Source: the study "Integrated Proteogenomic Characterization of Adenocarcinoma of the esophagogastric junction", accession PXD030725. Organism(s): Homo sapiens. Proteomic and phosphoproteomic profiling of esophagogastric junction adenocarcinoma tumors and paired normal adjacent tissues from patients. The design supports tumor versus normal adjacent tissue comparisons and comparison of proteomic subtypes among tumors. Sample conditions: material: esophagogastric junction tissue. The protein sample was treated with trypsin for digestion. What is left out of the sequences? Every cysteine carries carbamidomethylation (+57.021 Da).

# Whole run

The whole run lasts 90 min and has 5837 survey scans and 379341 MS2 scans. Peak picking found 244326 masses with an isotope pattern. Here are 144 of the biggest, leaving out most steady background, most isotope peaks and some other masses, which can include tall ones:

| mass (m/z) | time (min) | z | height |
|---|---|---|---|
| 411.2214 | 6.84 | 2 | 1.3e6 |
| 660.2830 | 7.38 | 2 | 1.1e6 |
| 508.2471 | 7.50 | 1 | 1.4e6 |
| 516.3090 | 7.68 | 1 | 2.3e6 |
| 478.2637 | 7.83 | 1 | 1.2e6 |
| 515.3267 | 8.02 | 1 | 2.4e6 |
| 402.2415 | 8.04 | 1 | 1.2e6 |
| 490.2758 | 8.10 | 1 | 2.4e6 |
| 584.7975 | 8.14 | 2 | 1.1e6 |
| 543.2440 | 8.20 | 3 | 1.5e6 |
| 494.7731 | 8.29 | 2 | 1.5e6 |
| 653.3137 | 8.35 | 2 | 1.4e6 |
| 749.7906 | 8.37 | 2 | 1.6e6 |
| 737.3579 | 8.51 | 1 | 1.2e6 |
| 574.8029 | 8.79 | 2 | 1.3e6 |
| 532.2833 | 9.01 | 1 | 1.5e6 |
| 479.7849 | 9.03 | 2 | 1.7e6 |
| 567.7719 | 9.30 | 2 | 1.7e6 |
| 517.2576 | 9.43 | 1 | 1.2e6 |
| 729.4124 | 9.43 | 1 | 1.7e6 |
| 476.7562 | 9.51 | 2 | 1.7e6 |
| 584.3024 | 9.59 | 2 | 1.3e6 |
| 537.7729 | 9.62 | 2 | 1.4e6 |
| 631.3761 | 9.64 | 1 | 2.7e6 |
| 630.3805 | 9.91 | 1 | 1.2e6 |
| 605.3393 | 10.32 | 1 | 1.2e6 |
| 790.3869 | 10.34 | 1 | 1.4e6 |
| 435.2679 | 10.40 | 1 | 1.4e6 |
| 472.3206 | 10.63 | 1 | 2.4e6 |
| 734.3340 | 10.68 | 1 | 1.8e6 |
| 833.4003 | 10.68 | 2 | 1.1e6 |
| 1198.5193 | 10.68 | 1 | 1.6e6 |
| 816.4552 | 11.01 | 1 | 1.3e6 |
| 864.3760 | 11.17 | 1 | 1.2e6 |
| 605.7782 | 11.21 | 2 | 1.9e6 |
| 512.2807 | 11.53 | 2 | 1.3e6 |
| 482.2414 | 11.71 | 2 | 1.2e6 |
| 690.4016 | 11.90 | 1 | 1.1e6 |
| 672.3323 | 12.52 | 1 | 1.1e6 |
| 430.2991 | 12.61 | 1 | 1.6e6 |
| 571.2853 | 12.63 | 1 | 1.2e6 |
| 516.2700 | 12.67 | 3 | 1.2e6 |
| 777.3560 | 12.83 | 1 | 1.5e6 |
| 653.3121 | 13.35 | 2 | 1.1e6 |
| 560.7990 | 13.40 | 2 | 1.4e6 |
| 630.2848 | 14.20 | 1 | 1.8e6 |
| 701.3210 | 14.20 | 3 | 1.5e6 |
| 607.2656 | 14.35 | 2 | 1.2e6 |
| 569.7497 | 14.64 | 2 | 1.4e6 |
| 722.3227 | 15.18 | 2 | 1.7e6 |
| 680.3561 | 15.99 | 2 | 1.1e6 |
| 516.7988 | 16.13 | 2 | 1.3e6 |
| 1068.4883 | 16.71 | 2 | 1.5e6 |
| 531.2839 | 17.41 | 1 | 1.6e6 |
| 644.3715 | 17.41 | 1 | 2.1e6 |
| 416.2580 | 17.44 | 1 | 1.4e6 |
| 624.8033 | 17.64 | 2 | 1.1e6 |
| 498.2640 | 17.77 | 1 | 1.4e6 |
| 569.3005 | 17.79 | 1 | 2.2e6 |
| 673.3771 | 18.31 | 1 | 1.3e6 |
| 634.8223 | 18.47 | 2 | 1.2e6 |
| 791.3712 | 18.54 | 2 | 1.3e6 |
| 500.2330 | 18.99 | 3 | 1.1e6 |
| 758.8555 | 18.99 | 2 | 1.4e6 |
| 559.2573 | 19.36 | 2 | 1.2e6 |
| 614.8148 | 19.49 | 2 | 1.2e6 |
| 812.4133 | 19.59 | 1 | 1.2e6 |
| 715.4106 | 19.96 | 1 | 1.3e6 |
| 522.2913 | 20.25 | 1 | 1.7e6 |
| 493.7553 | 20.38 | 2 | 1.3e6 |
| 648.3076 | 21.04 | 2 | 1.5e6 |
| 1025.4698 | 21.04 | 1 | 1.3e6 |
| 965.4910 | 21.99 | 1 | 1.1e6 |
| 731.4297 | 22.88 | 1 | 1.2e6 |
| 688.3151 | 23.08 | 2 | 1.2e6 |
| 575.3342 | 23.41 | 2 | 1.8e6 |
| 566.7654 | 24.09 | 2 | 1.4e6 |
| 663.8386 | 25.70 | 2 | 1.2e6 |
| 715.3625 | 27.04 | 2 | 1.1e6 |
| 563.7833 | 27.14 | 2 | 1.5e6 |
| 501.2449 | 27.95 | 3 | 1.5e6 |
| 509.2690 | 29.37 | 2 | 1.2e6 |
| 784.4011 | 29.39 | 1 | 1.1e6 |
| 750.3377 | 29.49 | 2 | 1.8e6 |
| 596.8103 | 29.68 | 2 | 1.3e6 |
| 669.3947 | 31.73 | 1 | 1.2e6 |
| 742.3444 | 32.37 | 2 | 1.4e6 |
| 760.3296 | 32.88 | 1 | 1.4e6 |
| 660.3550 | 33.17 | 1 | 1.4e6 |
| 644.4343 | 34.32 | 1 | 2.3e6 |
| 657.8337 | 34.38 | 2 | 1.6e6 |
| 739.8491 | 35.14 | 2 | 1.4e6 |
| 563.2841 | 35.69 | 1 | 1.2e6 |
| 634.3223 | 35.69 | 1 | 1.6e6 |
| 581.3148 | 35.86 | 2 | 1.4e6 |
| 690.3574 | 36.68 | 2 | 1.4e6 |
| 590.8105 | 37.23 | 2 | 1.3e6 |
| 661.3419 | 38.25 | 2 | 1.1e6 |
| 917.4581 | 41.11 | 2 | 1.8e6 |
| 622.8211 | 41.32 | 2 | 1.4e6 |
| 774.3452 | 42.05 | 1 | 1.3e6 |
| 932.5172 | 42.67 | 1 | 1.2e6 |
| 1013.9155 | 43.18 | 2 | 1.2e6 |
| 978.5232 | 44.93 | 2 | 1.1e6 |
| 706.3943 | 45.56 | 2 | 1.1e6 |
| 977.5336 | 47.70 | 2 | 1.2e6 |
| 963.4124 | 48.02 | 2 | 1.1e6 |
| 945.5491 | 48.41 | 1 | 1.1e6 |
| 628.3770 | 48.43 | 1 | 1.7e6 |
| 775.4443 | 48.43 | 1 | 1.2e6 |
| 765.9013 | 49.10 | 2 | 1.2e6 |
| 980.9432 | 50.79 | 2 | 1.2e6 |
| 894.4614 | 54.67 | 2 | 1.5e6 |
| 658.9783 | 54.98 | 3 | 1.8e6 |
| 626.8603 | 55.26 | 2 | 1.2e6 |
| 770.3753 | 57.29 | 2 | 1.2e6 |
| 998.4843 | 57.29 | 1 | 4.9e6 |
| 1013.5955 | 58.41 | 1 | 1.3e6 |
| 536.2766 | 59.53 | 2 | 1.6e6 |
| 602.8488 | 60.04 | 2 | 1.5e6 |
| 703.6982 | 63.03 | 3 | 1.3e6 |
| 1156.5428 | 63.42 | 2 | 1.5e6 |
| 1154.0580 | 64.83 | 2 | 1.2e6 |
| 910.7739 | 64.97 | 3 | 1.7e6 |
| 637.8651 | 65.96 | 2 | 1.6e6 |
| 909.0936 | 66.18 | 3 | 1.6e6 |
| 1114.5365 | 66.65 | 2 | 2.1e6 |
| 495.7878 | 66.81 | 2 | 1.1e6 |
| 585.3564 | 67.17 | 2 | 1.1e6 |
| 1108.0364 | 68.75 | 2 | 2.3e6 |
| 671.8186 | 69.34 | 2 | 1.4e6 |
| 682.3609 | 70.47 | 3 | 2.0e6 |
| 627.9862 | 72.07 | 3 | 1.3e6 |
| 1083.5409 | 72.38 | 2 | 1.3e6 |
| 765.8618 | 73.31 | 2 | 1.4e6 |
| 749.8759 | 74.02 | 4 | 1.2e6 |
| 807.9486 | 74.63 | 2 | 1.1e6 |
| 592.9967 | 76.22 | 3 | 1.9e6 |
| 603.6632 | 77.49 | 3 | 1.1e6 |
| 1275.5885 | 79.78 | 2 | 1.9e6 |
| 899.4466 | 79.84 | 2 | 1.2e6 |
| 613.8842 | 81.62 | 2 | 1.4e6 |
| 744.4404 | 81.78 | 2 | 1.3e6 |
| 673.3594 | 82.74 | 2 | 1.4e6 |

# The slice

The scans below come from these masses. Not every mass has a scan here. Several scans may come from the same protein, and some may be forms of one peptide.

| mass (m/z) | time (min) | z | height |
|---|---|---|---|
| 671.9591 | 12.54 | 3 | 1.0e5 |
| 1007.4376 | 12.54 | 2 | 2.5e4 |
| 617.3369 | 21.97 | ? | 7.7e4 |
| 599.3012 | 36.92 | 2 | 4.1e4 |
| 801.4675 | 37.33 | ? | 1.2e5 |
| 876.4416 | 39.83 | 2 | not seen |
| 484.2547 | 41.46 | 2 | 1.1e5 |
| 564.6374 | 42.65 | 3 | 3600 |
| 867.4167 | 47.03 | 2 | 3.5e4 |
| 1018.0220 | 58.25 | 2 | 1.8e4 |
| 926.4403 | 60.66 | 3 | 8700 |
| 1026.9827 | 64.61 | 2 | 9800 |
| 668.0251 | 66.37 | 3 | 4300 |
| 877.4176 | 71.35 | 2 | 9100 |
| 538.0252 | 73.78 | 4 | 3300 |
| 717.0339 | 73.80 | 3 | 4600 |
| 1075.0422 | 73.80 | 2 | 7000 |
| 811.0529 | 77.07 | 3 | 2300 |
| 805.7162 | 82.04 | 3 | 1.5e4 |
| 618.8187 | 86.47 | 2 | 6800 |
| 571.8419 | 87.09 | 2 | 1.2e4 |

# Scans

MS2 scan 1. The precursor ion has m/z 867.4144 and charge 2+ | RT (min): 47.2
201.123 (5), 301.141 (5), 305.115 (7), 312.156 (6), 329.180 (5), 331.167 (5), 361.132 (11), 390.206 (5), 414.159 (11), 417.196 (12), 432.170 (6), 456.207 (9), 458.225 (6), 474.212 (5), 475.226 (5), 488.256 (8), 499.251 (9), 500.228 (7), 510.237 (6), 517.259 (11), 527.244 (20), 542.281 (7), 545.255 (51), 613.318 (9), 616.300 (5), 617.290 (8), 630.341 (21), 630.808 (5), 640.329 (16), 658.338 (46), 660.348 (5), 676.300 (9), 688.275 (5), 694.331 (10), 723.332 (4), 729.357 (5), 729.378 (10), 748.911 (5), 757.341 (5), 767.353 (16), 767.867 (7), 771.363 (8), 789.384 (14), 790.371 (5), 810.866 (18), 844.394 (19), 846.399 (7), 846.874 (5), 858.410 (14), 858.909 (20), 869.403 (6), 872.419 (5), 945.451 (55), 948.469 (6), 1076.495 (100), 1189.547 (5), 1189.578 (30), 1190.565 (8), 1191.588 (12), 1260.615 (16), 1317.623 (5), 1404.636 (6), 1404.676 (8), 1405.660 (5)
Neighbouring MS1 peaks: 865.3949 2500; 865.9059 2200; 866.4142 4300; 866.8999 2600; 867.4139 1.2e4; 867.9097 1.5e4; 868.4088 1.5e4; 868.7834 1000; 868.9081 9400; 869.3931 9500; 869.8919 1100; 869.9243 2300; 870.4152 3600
Annotation: {"y5": 616.30, "y6": 729.38, "y7": 844.39, "y8": 945.45, "y9": 1076.50, "y10": 1189.58, "y11": 1260.62, "y11++": 630.81, "y12": 1317.62, "y13": 1404.68, "y14++": 767.35, "y15++": 810.87, "b2": 201.12, "b4": 417.20, "b5": 474.21, "b6": 545.26, "b7": 658.34, "b8": 789.38, "y13-NH3++": 694.33, "b3-H2O": 312.16, "b5-H2O": 456.21, "b6-H2O": 527.24, "b7-H2O": 640.33, "b8-H2O": 771.36, "b9-H2O": 872.42, "a6": 517.26, "a7": 630.34, "precursor-H2O++": 858.41, "precursor-NH3++": 858.91, "internal SGAI": 329.18, "internal SESG": 361.13}
Top hit: LSESGAIMTDLEENPK
P(correct): 99%
Source protein: Phosducin-like protein 3 (PDCL3, Q9H2J4)

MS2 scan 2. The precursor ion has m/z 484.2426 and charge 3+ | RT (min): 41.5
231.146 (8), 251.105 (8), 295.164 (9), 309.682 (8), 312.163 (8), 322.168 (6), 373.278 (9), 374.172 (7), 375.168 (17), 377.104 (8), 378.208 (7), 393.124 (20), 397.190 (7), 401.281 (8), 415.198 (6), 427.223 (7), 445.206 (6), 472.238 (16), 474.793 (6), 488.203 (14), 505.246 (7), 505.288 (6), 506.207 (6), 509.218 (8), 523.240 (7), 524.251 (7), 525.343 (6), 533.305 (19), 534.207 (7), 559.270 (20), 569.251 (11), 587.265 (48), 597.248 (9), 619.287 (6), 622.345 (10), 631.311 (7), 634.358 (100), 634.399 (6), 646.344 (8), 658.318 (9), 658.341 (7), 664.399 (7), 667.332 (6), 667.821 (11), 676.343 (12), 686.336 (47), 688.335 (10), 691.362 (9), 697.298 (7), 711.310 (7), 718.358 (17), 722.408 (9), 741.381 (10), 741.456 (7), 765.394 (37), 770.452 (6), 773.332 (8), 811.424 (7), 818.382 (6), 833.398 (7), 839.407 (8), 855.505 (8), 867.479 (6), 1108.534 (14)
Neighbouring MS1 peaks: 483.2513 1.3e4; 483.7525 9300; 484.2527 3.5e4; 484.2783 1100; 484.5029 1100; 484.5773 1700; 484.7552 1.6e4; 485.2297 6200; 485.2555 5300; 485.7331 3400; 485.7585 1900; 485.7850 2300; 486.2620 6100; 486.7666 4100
Annotation: {"y3": 373.28, "y4": 533.31, "y5": 634.36, "y6": 765.39, "y9": 1108.53, "y11++": 676.34, "b4": 472.24, "b5": 587.27, "b6": 686.34, "y11-H2O++": 667.33, "y11-NH3++": 667.82, "b5-H2O": 569.25, "a5": 559.27, "a6": 658.34, "internal TCL": 375.17, "internal MTC": 393.12, "internal MTCL": 506.21}
Top hit: VDKEDVMTCLIK
P(correct): 99%
Source protein: 4'-phosphopantetheine phosphatase (PANK4, Q9NVE7)

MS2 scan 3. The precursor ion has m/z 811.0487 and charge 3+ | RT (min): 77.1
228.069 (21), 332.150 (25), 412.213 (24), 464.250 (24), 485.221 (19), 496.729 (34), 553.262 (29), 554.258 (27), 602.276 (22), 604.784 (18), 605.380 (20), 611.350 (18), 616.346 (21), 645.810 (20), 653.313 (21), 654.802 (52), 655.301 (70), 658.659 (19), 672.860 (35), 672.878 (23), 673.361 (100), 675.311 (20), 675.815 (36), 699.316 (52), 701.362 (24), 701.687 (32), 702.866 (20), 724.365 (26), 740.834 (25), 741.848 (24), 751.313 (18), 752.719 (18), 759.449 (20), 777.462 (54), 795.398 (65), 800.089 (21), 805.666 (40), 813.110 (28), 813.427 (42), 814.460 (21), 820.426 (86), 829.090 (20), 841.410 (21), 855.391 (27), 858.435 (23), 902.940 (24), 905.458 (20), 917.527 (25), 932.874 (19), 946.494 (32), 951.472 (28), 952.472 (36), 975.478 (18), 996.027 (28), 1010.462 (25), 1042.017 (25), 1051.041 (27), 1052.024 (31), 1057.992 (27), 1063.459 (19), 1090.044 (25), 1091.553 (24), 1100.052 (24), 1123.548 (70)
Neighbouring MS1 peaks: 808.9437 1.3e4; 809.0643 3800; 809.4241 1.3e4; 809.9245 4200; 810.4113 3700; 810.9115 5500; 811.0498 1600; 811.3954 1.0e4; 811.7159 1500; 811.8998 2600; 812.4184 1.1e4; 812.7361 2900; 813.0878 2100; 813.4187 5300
Annotation: {"y5": 616.35, "y6": 673.36, "y7": 820.43, "y8": 951.47, "y11++": 654.80, "b9": 1010.46, "b10": 1123.55, "b12++": 675.31, "b13++": 740.83, "y11-H2O++": 645.81, "y18-NH3++": 1057.99, "b9-H2O++": 496.73, "b10-H2O++": 553.26, "b19-H2O++": 1063.46, "y11++ isotope": 655.30}
Top hit: LADELHM(+15.99)PSLPEMMFGDNVLR
P(correct): 90%
Source protein: TIP41-like protein (TIPRL, O75663)

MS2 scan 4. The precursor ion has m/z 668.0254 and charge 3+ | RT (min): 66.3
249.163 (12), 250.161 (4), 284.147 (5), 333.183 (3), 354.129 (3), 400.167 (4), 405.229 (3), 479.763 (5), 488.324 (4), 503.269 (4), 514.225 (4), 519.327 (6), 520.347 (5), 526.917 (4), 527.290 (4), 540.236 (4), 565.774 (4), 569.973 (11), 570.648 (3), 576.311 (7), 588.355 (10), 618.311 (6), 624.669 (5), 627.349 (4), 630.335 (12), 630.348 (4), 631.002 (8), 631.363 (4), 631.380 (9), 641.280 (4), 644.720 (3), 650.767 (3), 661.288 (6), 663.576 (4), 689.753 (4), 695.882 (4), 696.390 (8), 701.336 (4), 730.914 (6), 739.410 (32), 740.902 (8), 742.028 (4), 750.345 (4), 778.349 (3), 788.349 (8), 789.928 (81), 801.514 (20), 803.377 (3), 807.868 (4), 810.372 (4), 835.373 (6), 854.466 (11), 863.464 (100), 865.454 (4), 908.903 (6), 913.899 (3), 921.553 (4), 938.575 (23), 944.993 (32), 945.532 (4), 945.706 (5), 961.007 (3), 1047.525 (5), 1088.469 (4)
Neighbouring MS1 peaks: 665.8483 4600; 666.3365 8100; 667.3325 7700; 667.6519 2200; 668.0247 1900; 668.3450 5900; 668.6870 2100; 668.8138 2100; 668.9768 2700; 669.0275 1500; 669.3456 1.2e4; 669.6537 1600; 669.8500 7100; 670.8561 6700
Annotation: {"y4": 488.32, "y7": 801.51, "y8": 938.58, "y9++": 519.33, "y11++": 631.38, "y12++": 695.88, "y13++": 739.41, "y14++": 789.93, "y15++": 863.46, "y16++": 944.99, "y16+++": 630.34, "b12++": 701.34, "y8-NH3": 921.55, "y15-H2O++": 854.47, "b7-H2O": 810.37, "a2": 249.16}
Top hit: LYFTSESHVHSLLSILR
P(correct): 99%
Source protein: Inositol hexakisphosphate and diphosphoinositol-pentakisphosphate kinase 2 (PPIP5K2, O43314)

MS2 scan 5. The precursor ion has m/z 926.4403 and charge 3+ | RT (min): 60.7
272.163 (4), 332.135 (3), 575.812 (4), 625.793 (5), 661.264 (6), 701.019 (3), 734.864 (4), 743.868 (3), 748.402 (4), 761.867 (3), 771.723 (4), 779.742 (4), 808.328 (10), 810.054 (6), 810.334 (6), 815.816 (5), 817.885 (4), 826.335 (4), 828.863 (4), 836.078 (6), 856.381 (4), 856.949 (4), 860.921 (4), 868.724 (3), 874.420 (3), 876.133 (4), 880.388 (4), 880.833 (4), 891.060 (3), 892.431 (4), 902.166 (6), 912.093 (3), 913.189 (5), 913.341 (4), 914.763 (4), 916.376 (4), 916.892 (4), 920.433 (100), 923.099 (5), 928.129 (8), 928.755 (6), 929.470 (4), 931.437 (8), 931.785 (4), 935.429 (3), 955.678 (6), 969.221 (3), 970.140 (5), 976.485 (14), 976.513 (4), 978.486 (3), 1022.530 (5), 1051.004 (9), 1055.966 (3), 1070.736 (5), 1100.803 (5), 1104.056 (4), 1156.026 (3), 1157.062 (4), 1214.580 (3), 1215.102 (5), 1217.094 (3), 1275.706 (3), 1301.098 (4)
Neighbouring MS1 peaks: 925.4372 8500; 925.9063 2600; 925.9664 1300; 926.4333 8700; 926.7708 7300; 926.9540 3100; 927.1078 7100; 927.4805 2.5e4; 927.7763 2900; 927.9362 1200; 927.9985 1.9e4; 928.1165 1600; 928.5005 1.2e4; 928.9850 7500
Annotation: no ion series assigned
Top hit: unknown

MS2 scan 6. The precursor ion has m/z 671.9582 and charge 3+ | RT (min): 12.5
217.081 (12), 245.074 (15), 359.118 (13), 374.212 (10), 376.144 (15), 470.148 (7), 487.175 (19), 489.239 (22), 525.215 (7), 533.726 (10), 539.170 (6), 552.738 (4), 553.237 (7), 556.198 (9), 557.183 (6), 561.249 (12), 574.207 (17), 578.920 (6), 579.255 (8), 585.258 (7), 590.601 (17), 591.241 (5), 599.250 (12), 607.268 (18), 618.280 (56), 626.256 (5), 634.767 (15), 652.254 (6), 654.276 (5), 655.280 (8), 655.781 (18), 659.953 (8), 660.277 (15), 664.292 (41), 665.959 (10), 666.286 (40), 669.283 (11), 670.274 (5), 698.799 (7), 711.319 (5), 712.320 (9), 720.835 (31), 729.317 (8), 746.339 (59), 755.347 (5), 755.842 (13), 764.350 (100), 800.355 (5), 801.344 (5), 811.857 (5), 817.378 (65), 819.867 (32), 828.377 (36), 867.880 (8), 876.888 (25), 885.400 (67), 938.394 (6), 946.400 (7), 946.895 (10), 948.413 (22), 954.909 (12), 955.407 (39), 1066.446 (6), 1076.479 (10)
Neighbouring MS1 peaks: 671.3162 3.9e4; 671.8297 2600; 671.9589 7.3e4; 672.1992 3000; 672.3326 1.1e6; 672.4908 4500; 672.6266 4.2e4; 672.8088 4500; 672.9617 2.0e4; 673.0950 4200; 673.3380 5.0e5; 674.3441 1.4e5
Annotation: {"y3": 374.21, "y4": 489.24, "y5": 618.28, "y6": 746.34, "y7": 817.38, "y8": 948.41, "y9": 1076.48, "y10++": 607.27, "y11++": 664.29, "y12++": 720.84, "y13++": 764.35, "y14++": 828.38, "y15++": 885.40, "y15+++": 590.60, "b2": 245.07, "b3": 359.12, "b4": 487.18, "b5": 574.21, "b7": 801.34, "b8": 938.39, "b9": 1066.45, "b9++": 533.73, "b10++": 599.25, "b11++": 634.77, "b12++": 698.80, "y6-NH3": 729.32, "y7-NH3": 800.36, "y11-H2O++": 655.28, "y11-NH3++": 655.78, "y12-NH3++": 712.32, "y13-H2O++": 755.35, "y13-NH3++": 755.84, "y14-NH3++": 819.87, "y15-NH3++": 876.89, "b4-NH3": 470.15, "b5-H2O": 556.20, "b5-NH3": 557.18, "b6-H2O": 669.28, "b6-NH3": 670.27, "b9-NH3++": 525.22, "b11-NH3++": 626.26, "a2": 217.08, "precursor-H2O+++": 665.96, "precursor-NH3+++": 666.29}
Top hit: DENQSINHQMAQEDAQR
P(correct): 99%
Source protein: Annexin A7 (ANXA7, P20073)

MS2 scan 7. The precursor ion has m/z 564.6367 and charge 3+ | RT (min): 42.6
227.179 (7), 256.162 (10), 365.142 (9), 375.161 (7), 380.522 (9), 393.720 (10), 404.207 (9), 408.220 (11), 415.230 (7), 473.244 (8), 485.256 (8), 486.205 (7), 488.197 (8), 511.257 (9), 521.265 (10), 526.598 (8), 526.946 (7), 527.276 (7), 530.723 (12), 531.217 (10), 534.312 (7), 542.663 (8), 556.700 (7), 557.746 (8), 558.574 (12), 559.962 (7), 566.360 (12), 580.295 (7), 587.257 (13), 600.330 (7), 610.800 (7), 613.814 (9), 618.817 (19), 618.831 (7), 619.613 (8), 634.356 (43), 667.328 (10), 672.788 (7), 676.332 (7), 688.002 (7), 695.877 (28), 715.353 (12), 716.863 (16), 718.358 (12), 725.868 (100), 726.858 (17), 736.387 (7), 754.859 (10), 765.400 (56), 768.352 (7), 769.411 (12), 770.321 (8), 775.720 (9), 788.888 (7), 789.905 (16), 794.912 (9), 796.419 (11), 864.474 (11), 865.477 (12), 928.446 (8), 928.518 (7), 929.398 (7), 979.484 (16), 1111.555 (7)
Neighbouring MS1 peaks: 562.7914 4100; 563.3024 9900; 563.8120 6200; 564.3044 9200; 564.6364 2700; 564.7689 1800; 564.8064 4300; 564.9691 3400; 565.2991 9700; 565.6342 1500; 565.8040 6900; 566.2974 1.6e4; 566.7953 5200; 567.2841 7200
Relative to scan 2, this peptide measures about 241.18 Da heavier. Recurring here: scan 2's y5, y6 and y11++.
Annotation: {"y5": 634.36, "y6": 765.40, "y7": 864.47, "y8": 979.48, "y10++": 618.82, "y11++": 676.33, "y12++": 725.87, "y13++": 789.91, "y13+++": 526.95, "b10++": 580.30, "b12++": 716.86, "y11-H2O++": 667.33, "b5-H2O": 566.36, "b9-NH3++": 521.27, "internal DKED": 488.20, "y13+++ isotope": 527.28, "y7 isotope": 865.48}
Top hit: LKVDKEDVMTCLIK
P(correct): 99%
Source protein: 4'-phosphopantetheine phosphatase (PANK4, Q9NVE7)

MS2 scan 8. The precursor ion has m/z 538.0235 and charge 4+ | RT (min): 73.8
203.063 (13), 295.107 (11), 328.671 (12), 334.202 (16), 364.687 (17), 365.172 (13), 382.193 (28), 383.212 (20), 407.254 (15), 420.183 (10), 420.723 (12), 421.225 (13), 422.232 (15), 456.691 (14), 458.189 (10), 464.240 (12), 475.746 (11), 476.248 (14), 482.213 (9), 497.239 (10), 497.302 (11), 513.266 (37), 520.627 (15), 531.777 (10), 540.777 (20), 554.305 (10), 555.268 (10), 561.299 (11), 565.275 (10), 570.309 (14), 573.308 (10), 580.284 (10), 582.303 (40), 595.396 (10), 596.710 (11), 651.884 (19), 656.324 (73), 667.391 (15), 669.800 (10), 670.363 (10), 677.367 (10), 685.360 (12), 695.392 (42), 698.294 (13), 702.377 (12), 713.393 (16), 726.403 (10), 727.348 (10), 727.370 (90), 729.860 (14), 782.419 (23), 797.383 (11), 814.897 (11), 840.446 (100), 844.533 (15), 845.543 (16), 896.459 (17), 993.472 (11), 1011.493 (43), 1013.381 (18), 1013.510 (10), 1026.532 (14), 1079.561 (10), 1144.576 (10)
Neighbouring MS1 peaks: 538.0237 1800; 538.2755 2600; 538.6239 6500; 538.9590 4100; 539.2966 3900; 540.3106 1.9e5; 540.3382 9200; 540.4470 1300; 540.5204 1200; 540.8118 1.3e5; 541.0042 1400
Annotation: {"y3": 383.21, "y5": 656.32, "y5++": 328.67, "y6": 727.37, "y7": 840.45, "y7++": 420.72, "y9++": 513.27, "b5": 582.30, "b6": 695.39, "b7": 782.42, "b8": 896.46, "b9": 1011.49, "y8-NH3++": 476.25, "y10-NH3++": 561.30, "b6-H2O": 677.37, "b9-H2O": 993.47, "b9-H2O++": 497.24, "a5": 554.31, "a6": 667.39, "internal ACLH": 482.21}
Top hit: SLLHMISNDIGQLACLHAR
P(correct): 99%
Source protein: 4'-phosphopantetheine phosphatase (PANK4, Q9NVE7)

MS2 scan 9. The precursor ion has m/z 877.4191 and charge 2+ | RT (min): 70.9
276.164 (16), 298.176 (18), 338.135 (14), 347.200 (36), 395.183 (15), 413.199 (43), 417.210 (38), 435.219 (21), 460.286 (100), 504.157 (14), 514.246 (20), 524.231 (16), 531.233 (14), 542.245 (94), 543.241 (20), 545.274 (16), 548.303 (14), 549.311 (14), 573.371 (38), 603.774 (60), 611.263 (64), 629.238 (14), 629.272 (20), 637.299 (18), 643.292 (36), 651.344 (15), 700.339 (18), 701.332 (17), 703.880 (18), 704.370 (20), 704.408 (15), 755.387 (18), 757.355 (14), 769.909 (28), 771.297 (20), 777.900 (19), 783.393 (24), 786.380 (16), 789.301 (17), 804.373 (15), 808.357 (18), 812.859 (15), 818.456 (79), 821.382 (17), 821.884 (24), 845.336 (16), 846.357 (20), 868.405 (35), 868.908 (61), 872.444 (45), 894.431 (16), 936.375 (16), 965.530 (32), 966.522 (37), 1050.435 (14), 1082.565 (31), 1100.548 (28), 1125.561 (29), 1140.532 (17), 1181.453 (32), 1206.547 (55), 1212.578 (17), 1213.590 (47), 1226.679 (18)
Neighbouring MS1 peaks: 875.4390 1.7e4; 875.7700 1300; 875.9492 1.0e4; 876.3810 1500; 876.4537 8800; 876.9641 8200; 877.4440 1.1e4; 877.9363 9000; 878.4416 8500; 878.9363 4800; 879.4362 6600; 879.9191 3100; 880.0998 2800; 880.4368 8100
Annotation: {"y2": 276.16, "y3": 347.20, "y4": 460.29, "y5": 573.37, "y6": 704.41, "y7": 818.46, "y8": 965.53, "y9": 1125.56, "y10": 1212.58, "b3": 298.18, "b4": 413.20, "b5": 542.25, "b6": 629.27, "b7": 789.30, "b8": 936.38, "b9": 1050.44, "b10": 1181.45, "b5-H2O": 524.23, "b6-H2O": 611.26, "b7-H2O": 771.30, "a5": 514.25, "precursor-H2O++": 868.41, "precursor-NH3++": 868.91}
Top hit: (+26.02)-LGTDESCFNMILATR
P(correct): 85%
Next best: something unlisted - 15%
Source protein: Annexin A7 (ANXA7, P20073)

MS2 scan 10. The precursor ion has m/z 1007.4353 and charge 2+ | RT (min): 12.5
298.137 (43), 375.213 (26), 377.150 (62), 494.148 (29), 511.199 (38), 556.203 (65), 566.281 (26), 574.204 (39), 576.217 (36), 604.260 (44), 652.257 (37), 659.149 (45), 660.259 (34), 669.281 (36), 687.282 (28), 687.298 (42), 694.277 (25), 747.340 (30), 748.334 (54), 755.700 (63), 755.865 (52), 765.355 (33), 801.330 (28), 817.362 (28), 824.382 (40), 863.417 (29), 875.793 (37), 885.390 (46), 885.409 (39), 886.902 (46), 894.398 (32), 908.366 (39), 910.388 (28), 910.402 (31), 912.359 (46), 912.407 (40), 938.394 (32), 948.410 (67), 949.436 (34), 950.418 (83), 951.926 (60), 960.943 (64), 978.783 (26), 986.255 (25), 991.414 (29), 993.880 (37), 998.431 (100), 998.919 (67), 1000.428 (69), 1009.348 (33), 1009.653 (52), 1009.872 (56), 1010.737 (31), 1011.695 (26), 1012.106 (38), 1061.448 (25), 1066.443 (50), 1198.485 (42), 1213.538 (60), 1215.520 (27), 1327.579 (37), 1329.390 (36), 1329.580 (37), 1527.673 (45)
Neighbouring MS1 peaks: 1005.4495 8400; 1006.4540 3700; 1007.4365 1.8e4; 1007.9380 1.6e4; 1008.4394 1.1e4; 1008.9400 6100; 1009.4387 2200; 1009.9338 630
Same neutral mass as scan 6, at another charge and at about the same time. Shared peaks include that scan's b5, b7, b8, b9, y7, y8 and y15++.
Annotation: {"y7": 817.36, "y8": 948.41, "y10": 1213.54, "y11": 1327.58, "y13": 1527.67, "y15++": 885.41, "b5": 574.20, "b6": 687.30, "b7": 801.33, "b8": 938.39, "b9": 1066.44, "b5-H2O": 556.20, "b6-H2O": 669.28, "a8": 910.40, "precursor-H2O++": 998.43, "precursor-NH3++": 998.92}
Top hit: DENQSINHQMAQEDAQR
P(correct): 90%
Source protein: Annexin A7 (ANXA7, P20073)

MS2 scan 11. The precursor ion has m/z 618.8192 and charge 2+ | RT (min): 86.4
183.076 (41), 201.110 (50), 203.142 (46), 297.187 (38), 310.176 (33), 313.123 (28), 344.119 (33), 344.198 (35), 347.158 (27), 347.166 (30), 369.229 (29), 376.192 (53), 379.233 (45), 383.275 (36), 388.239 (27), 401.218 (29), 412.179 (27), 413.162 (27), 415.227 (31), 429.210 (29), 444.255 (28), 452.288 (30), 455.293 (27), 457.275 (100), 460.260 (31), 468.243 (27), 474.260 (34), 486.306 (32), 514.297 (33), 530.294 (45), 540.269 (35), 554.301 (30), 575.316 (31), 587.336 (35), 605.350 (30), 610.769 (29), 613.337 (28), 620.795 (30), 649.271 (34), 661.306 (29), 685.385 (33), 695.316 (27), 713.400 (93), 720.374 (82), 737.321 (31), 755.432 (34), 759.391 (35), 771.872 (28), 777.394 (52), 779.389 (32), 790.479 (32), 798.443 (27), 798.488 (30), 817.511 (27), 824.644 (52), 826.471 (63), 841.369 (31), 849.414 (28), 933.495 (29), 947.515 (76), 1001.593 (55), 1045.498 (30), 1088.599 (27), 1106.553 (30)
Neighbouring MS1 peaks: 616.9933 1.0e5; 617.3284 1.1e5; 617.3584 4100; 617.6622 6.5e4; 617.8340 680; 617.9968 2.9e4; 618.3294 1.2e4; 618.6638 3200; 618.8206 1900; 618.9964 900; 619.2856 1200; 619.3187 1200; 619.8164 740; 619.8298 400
Annotation: {"y7": 720.37, "y8": 777.39, "b3": 347.17, "b4": 460.26, "b8": 826.47, "b2-NH3": 183.08, "a8": 798.49}
Top hit: AQFIGPLVFGGM
P(correct): 70%
Next best: something unlisted - 30%
Source protein: Phosducin-like protein 3 (PDCL3, Q9H2J4), if the peptide is right

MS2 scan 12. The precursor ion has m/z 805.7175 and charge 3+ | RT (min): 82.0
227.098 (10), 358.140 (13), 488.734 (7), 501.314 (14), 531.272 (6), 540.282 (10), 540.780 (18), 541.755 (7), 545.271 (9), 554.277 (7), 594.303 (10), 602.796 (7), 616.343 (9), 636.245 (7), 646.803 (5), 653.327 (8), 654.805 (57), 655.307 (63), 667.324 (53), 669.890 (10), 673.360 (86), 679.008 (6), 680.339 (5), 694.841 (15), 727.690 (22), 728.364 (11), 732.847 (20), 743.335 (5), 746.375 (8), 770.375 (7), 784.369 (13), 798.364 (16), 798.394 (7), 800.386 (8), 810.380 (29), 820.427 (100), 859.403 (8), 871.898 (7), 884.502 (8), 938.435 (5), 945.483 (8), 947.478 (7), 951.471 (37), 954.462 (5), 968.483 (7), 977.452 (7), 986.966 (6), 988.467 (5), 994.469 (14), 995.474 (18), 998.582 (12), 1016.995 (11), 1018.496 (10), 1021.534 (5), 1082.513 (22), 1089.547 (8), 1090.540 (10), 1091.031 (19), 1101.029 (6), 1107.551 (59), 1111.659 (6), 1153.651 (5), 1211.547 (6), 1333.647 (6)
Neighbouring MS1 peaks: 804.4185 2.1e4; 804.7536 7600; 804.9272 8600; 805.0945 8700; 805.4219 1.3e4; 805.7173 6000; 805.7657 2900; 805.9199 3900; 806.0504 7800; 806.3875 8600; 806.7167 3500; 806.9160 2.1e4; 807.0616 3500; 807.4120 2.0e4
Compared with scan 3, the neutral mass is about 15.99 Da lighter. The peaks in common include that scan's y5, y6, y7, y8 and y11++. Moved by the same mass, divided by the ion's charge: scan 3's b9 to 994.47, b10 to 1107.55, b12++ to 667.32, b13++ to 732.85.
Annotation: {"y4": 501.31, "y5": 616.34, "y6": 673.36, "y7": 820.43, "y8": 951.47, "y9": 1082.51, "y9++": 541.76, "y10": 1211.55, "y11++": 654.81, "b7": 810.38, "b9": 994.47, "b10": 1107.55, "b10++": 554.28, "b11++": 602.80, "b12": 1333.65, "b12++": 667.32, "b13++": 732.85, "b14++": 798.36, "b15++": 871.90, "b9-H2O++": 488.73, "b10-H2O": 1089.55, "b10-H2O++": 545.27, "internal PEM": 358.14, "internal PSLPEM": 655.31}
Top hit: LADELHMPSLPEMMFGDNVLR
P(correct): 99%
Source protein: TIP41-like protein (TIPRL, O75663)

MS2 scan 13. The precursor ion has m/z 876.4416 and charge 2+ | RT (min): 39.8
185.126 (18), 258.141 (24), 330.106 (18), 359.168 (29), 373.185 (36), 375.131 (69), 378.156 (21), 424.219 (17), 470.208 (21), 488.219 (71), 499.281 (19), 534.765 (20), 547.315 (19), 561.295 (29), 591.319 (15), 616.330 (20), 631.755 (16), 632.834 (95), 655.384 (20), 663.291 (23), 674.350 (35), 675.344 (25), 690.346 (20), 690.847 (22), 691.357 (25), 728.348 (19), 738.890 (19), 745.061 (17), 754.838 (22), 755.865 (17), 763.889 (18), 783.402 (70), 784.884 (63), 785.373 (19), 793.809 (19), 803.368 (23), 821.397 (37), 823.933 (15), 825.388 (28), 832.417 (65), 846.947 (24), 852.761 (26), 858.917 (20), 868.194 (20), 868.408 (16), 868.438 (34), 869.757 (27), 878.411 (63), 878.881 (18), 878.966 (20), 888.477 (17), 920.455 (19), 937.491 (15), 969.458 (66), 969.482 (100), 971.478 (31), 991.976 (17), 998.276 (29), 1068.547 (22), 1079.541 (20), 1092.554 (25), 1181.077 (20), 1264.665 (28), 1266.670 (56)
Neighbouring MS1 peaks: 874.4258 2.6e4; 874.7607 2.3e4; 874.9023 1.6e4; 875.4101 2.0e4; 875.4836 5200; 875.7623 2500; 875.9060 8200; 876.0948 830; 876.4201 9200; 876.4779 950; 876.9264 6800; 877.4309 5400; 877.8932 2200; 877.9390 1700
Annotation: {"y5": 674.35, "y7": 832.42, "y8": 969.48, "y9": 1068.55, "y9++": 534.77, "y11": 1264.67, "y11++": 632.83, "y12++": 690.35, "y13++": 755.87, "b2": 185.13, "b4": 373.19, "b5": 488.22, "b8": 783.40, "b9": 920.46, "y6-NH3": 728.35, "b5-H2O": 470.21, "internal AGMD": 375.13, "internal PVVHSA": 591.32, "y12++ isotope": 690.85}
Top hit: IAGMDPVVHSALQEER
P(correct): 99%
Source protein: 4'-phosphopantetheine phosphatase (PANK4, Q9NVE7)

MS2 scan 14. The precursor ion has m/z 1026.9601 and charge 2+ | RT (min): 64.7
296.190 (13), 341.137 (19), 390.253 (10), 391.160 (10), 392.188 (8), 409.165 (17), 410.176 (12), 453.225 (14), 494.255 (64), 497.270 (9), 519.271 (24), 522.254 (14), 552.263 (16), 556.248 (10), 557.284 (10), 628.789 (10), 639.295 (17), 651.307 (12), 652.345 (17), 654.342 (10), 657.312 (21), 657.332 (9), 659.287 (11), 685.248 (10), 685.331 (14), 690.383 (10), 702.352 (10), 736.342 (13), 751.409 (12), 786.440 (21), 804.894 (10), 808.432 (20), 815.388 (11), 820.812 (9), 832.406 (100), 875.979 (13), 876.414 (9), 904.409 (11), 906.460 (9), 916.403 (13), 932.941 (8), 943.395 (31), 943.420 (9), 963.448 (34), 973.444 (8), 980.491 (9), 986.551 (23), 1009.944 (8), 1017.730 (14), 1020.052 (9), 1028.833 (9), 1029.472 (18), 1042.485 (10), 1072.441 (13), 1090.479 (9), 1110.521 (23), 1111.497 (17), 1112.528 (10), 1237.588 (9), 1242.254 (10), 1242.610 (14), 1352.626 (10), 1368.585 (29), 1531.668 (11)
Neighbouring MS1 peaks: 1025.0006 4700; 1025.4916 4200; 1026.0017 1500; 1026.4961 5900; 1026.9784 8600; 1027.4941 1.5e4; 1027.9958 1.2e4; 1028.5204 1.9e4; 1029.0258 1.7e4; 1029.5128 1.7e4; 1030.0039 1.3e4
Annotation: {"y5": 519.27, "y8": 832.41, "y9": 963.45, "y10": 1110.52, "y12": 1368.59, "y13": 1531.67, "y15++": 904.41, "b4": 409.17, "b5": 522.25, "b6": 685.33, "b8": 943.40, "b9": 1090.48, "y8-NH3": 815.39, "b4-H2O": 391.16, "b9-H2O": 1072.44}
Top hit: TGSYIYEEFMPTDGTDVK
P(correct): 90%
Source protein: Inositol hexakisphosphate and diphosphoinositol-pentakisphosphate kinase 2 (PPIP5K2, O43314) (or a close relative)

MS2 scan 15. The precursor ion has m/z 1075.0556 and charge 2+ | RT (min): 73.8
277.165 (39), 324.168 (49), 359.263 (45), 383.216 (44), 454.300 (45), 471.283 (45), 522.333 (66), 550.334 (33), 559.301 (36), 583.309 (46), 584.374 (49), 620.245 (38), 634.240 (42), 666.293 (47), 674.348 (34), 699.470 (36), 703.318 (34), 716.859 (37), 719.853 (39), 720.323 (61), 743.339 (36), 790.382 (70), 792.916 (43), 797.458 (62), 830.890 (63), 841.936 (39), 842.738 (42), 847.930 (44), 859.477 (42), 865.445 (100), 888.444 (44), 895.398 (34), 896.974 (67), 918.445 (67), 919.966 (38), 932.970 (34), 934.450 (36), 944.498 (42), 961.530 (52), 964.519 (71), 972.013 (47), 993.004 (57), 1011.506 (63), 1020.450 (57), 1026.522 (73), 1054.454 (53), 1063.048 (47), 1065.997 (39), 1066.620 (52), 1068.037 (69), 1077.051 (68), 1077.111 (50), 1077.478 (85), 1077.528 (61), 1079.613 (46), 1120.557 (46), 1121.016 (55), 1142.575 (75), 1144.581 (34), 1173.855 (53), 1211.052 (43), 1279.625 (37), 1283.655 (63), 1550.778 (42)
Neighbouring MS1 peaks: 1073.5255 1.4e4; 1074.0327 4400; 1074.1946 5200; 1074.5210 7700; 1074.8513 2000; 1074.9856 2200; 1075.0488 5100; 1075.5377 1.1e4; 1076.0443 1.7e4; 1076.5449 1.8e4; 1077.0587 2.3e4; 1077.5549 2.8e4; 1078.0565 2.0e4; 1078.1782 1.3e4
Annotation: {"y3": 383.22, "y16++": 918.45, "b9": 1011.51, "y14-NH3": 1550.78}
Top hit: SLLHMISNDIGQLACLHAR
P(correct): 60%
Next best: something unlisted - 40%
Source protein: 4'-phosphopantetheine phosphatase (PANK4, Q9NVE7), if the peptide is right

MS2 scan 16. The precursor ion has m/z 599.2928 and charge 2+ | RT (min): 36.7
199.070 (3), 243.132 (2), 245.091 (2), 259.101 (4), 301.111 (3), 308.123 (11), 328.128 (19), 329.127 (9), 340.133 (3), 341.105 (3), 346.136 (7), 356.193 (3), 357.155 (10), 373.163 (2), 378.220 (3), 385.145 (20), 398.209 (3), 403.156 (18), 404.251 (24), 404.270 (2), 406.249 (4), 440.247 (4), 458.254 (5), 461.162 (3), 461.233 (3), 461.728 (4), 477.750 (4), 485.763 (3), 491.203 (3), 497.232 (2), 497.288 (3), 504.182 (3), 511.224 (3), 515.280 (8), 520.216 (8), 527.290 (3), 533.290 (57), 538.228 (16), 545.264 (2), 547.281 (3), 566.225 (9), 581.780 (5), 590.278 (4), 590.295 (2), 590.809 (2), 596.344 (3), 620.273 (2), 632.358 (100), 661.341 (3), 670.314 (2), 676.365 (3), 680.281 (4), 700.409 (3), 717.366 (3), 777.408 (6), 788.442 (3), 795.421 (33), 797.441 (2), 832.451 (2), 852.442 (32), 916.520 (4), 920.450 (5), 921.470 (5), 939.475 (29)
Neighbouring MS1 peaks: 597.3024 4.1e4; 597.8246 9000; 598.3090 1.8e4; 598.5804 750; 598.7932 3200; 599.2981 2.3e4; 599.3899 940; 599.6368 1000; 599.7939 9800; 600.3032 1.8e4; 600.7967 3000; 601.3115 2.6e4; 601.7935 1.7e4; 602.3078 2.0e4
Annotation: {"y4": 404.25, "y5": 533.29, "y6": 632.36, "y7": 795.42, "y7++": 398.21, "y8": 852.44, "y9": 939.48, "b2": 259.10, "b3": 346.14, "b4": 403.16, "b5": 566.23, "y5-H2O": 515.28, "y7-H2O": 777.41, "y9-H2O": 921.47, "y9-H2O++": 461.23, "y9-NH3++": 461.73, "b3-H2O": 328.13, "b4-H2O": 385.15, "a5": 538.23, "precursor-H2O++": 590.30, "internal SGY": 308.12}
Top hit: (-18.01)-EFSGYVESGLK
P(correct): 75%
Next best: something unlisted - 25%
Source protein: Annexin A7 (ANXA7, P20073), if the peptide is right

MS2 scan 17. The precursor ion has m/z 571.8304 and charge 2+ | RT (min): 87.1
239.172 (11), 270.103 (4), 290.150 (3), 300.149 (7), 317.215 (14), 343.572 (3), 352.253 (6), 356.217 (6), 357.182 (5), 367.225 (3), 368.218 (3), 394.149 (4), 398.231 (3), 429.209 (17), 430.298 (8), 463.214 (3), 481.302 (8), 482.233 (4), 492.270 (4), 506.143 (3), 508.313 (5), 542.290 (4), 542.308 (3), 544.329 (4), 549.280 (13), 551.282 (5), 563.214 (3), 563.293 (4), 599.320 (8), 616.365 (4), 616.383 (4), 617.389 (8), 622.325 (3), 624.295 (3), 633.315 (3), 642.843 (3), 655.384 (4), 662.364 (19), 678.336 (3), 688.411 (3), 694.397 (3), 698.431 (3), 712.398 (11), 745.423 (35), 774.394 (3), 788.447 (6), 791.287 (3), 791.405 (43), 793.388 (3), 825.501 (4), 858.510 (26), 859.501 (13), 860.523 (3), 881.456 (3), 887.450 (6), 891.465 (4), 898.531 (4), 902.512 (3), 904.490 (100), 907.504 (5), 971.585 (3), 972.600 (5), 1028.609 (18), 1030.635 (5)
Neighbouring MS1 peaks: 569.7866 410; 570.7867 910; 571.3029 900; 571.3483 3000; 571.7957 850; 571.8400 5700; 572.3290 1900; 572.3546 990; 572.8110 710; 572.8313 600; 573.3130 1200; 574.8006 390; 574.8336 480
Annotation: {"y4": 549.28, "y5": 662.36, "y6": 791.41, "y7": 904.49, "b2": 239.17, "b4": 481.30, "internal LIE": 356.22}
Top hit: (+26.02)-VLIEILCTR
P(correct): 80%
Next best: something unlisted - 20%
Source protein: Annexin A7 (ANXA7, P20073), if the peptide is right

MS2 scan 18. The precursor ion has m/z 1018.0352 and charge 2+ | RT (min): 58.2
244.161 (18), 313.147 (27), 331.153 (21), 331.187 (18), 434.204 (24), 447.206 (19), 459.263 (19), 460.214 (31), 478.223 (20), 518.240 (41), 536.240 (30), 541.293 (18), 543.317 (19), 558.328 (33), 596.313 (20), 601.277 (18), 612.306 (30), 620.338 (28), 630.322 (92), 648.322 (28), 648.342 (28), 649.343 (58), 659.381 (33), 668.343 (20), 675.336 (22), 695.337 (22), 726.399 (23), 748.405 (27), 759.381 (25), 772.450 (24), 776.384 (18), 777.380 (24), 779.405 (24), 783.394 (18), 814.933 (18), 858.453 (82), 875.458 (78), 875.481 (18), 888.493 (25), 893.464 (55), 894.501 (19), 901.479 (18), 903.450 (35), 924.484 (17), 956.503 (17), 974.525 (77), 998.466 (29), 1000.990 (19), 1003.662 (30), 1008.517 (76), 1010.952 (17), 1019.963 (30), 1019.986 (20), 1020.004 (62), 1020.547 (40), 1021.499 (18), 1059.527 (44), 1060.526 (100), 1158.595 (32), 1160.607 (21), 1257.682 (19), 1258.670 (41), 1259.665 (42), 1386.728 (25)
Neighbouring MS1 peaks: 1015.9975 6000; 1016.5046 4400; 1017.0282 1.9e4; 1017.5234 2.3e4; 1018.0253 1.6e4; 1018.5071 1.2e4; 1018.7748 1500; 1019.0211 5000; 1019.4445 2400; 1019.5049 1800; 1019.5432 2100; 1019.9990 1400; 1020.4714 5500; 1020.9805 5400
Annotation: no ion series assigned
Top hit: unidentified

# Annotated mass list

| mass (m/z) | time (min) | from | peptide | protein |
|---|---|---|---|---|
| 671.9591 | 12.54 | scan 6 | DENQSINHQMAQEDAQR | ANXA7 |
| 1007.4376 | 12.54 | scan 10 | DENQSINHQMAQEDAQR | ANXA7 |
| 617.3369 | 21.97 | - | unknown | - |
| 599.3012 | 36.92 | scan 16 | (-18.01)-EFSGYVESGLK (uncertain) | ANXA7, if the peptide is right |
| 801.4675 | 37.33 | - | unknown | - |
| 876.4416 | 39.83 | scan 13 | IAGMDPVVHSALQEER | PANK4 |
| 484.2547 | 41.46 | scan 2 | VDKEDVMTCLIK | PANK4 |
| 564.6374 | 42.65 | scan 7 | LKVDKEDVMTCLIK | PANK4 |
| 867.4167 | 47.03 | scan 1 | LSESGAIMTDLEENPK | PDCL3 |
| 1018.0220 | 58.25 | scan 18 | unknown | - |
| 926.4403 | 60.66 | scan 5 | unknown | - |
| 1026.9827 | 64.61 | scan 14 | TGSYIYEEFMPTDGTDVK | PPIP5K2 (or a close relative) |
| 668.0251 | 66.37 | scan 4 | LYFTSESHVHSLLSILR | PPIP5K2 |
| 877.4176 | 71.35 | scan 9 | (+26.02)-LGTDESCFNMILATR | ANXA7 |
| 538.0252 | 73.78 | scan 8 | SLLHMISNDIGQLACLHAR | PANK4 |
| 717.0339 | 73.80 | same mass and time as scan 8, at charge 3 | SLLHMISNDIGQLACLHAR | PANK4 |
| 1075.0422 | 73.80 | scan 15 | SLLHMISNDIGQLACLHAR (uncertain) | PANK4, if the peptide is right |
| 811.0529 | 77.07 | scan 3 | LADELHM(+15.99)PSLPEMMFGDNVLR | TIPRL |
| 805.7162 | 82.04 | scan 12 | LADELHMPSLPEMMFGDNVLR | TIPRL |
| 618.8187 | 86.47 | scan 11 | AQFIGPLVFGGM (uncertain) | PDCL3, if the peptide is right |
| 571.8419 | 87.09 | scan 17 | (+26.02)-VLIEILCTR (uncertain) | ANXA7, if the peptide is right |

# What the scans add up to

- Scans 2, 7, 8 and 13: 4 peptides of 4'-phosphopantetheine phosphatase (PANK4, Q9NVE7). These scans cover residues 140-153, 294-312 and 672-687 of its 773 residues. Scan 15 may belong here too.
- Scans 4 and 14: 2 peptides of Inositol hexakisphosphate and diphosphoinositol-pentakisphosphate kinase 2 (PPIP5K2, O43314). These scans cover residues 231-248 and 821-837 of its 1243 residues. 1 of the peptides could also come from a close relative.
- Scans 6, 9 and 10: 2 peptides of Annexin A7 (ANXA7, P20073). These scans cover residues 332-348 and 357-371 of its 488 residues. Scans 16 and 17 may belong here too.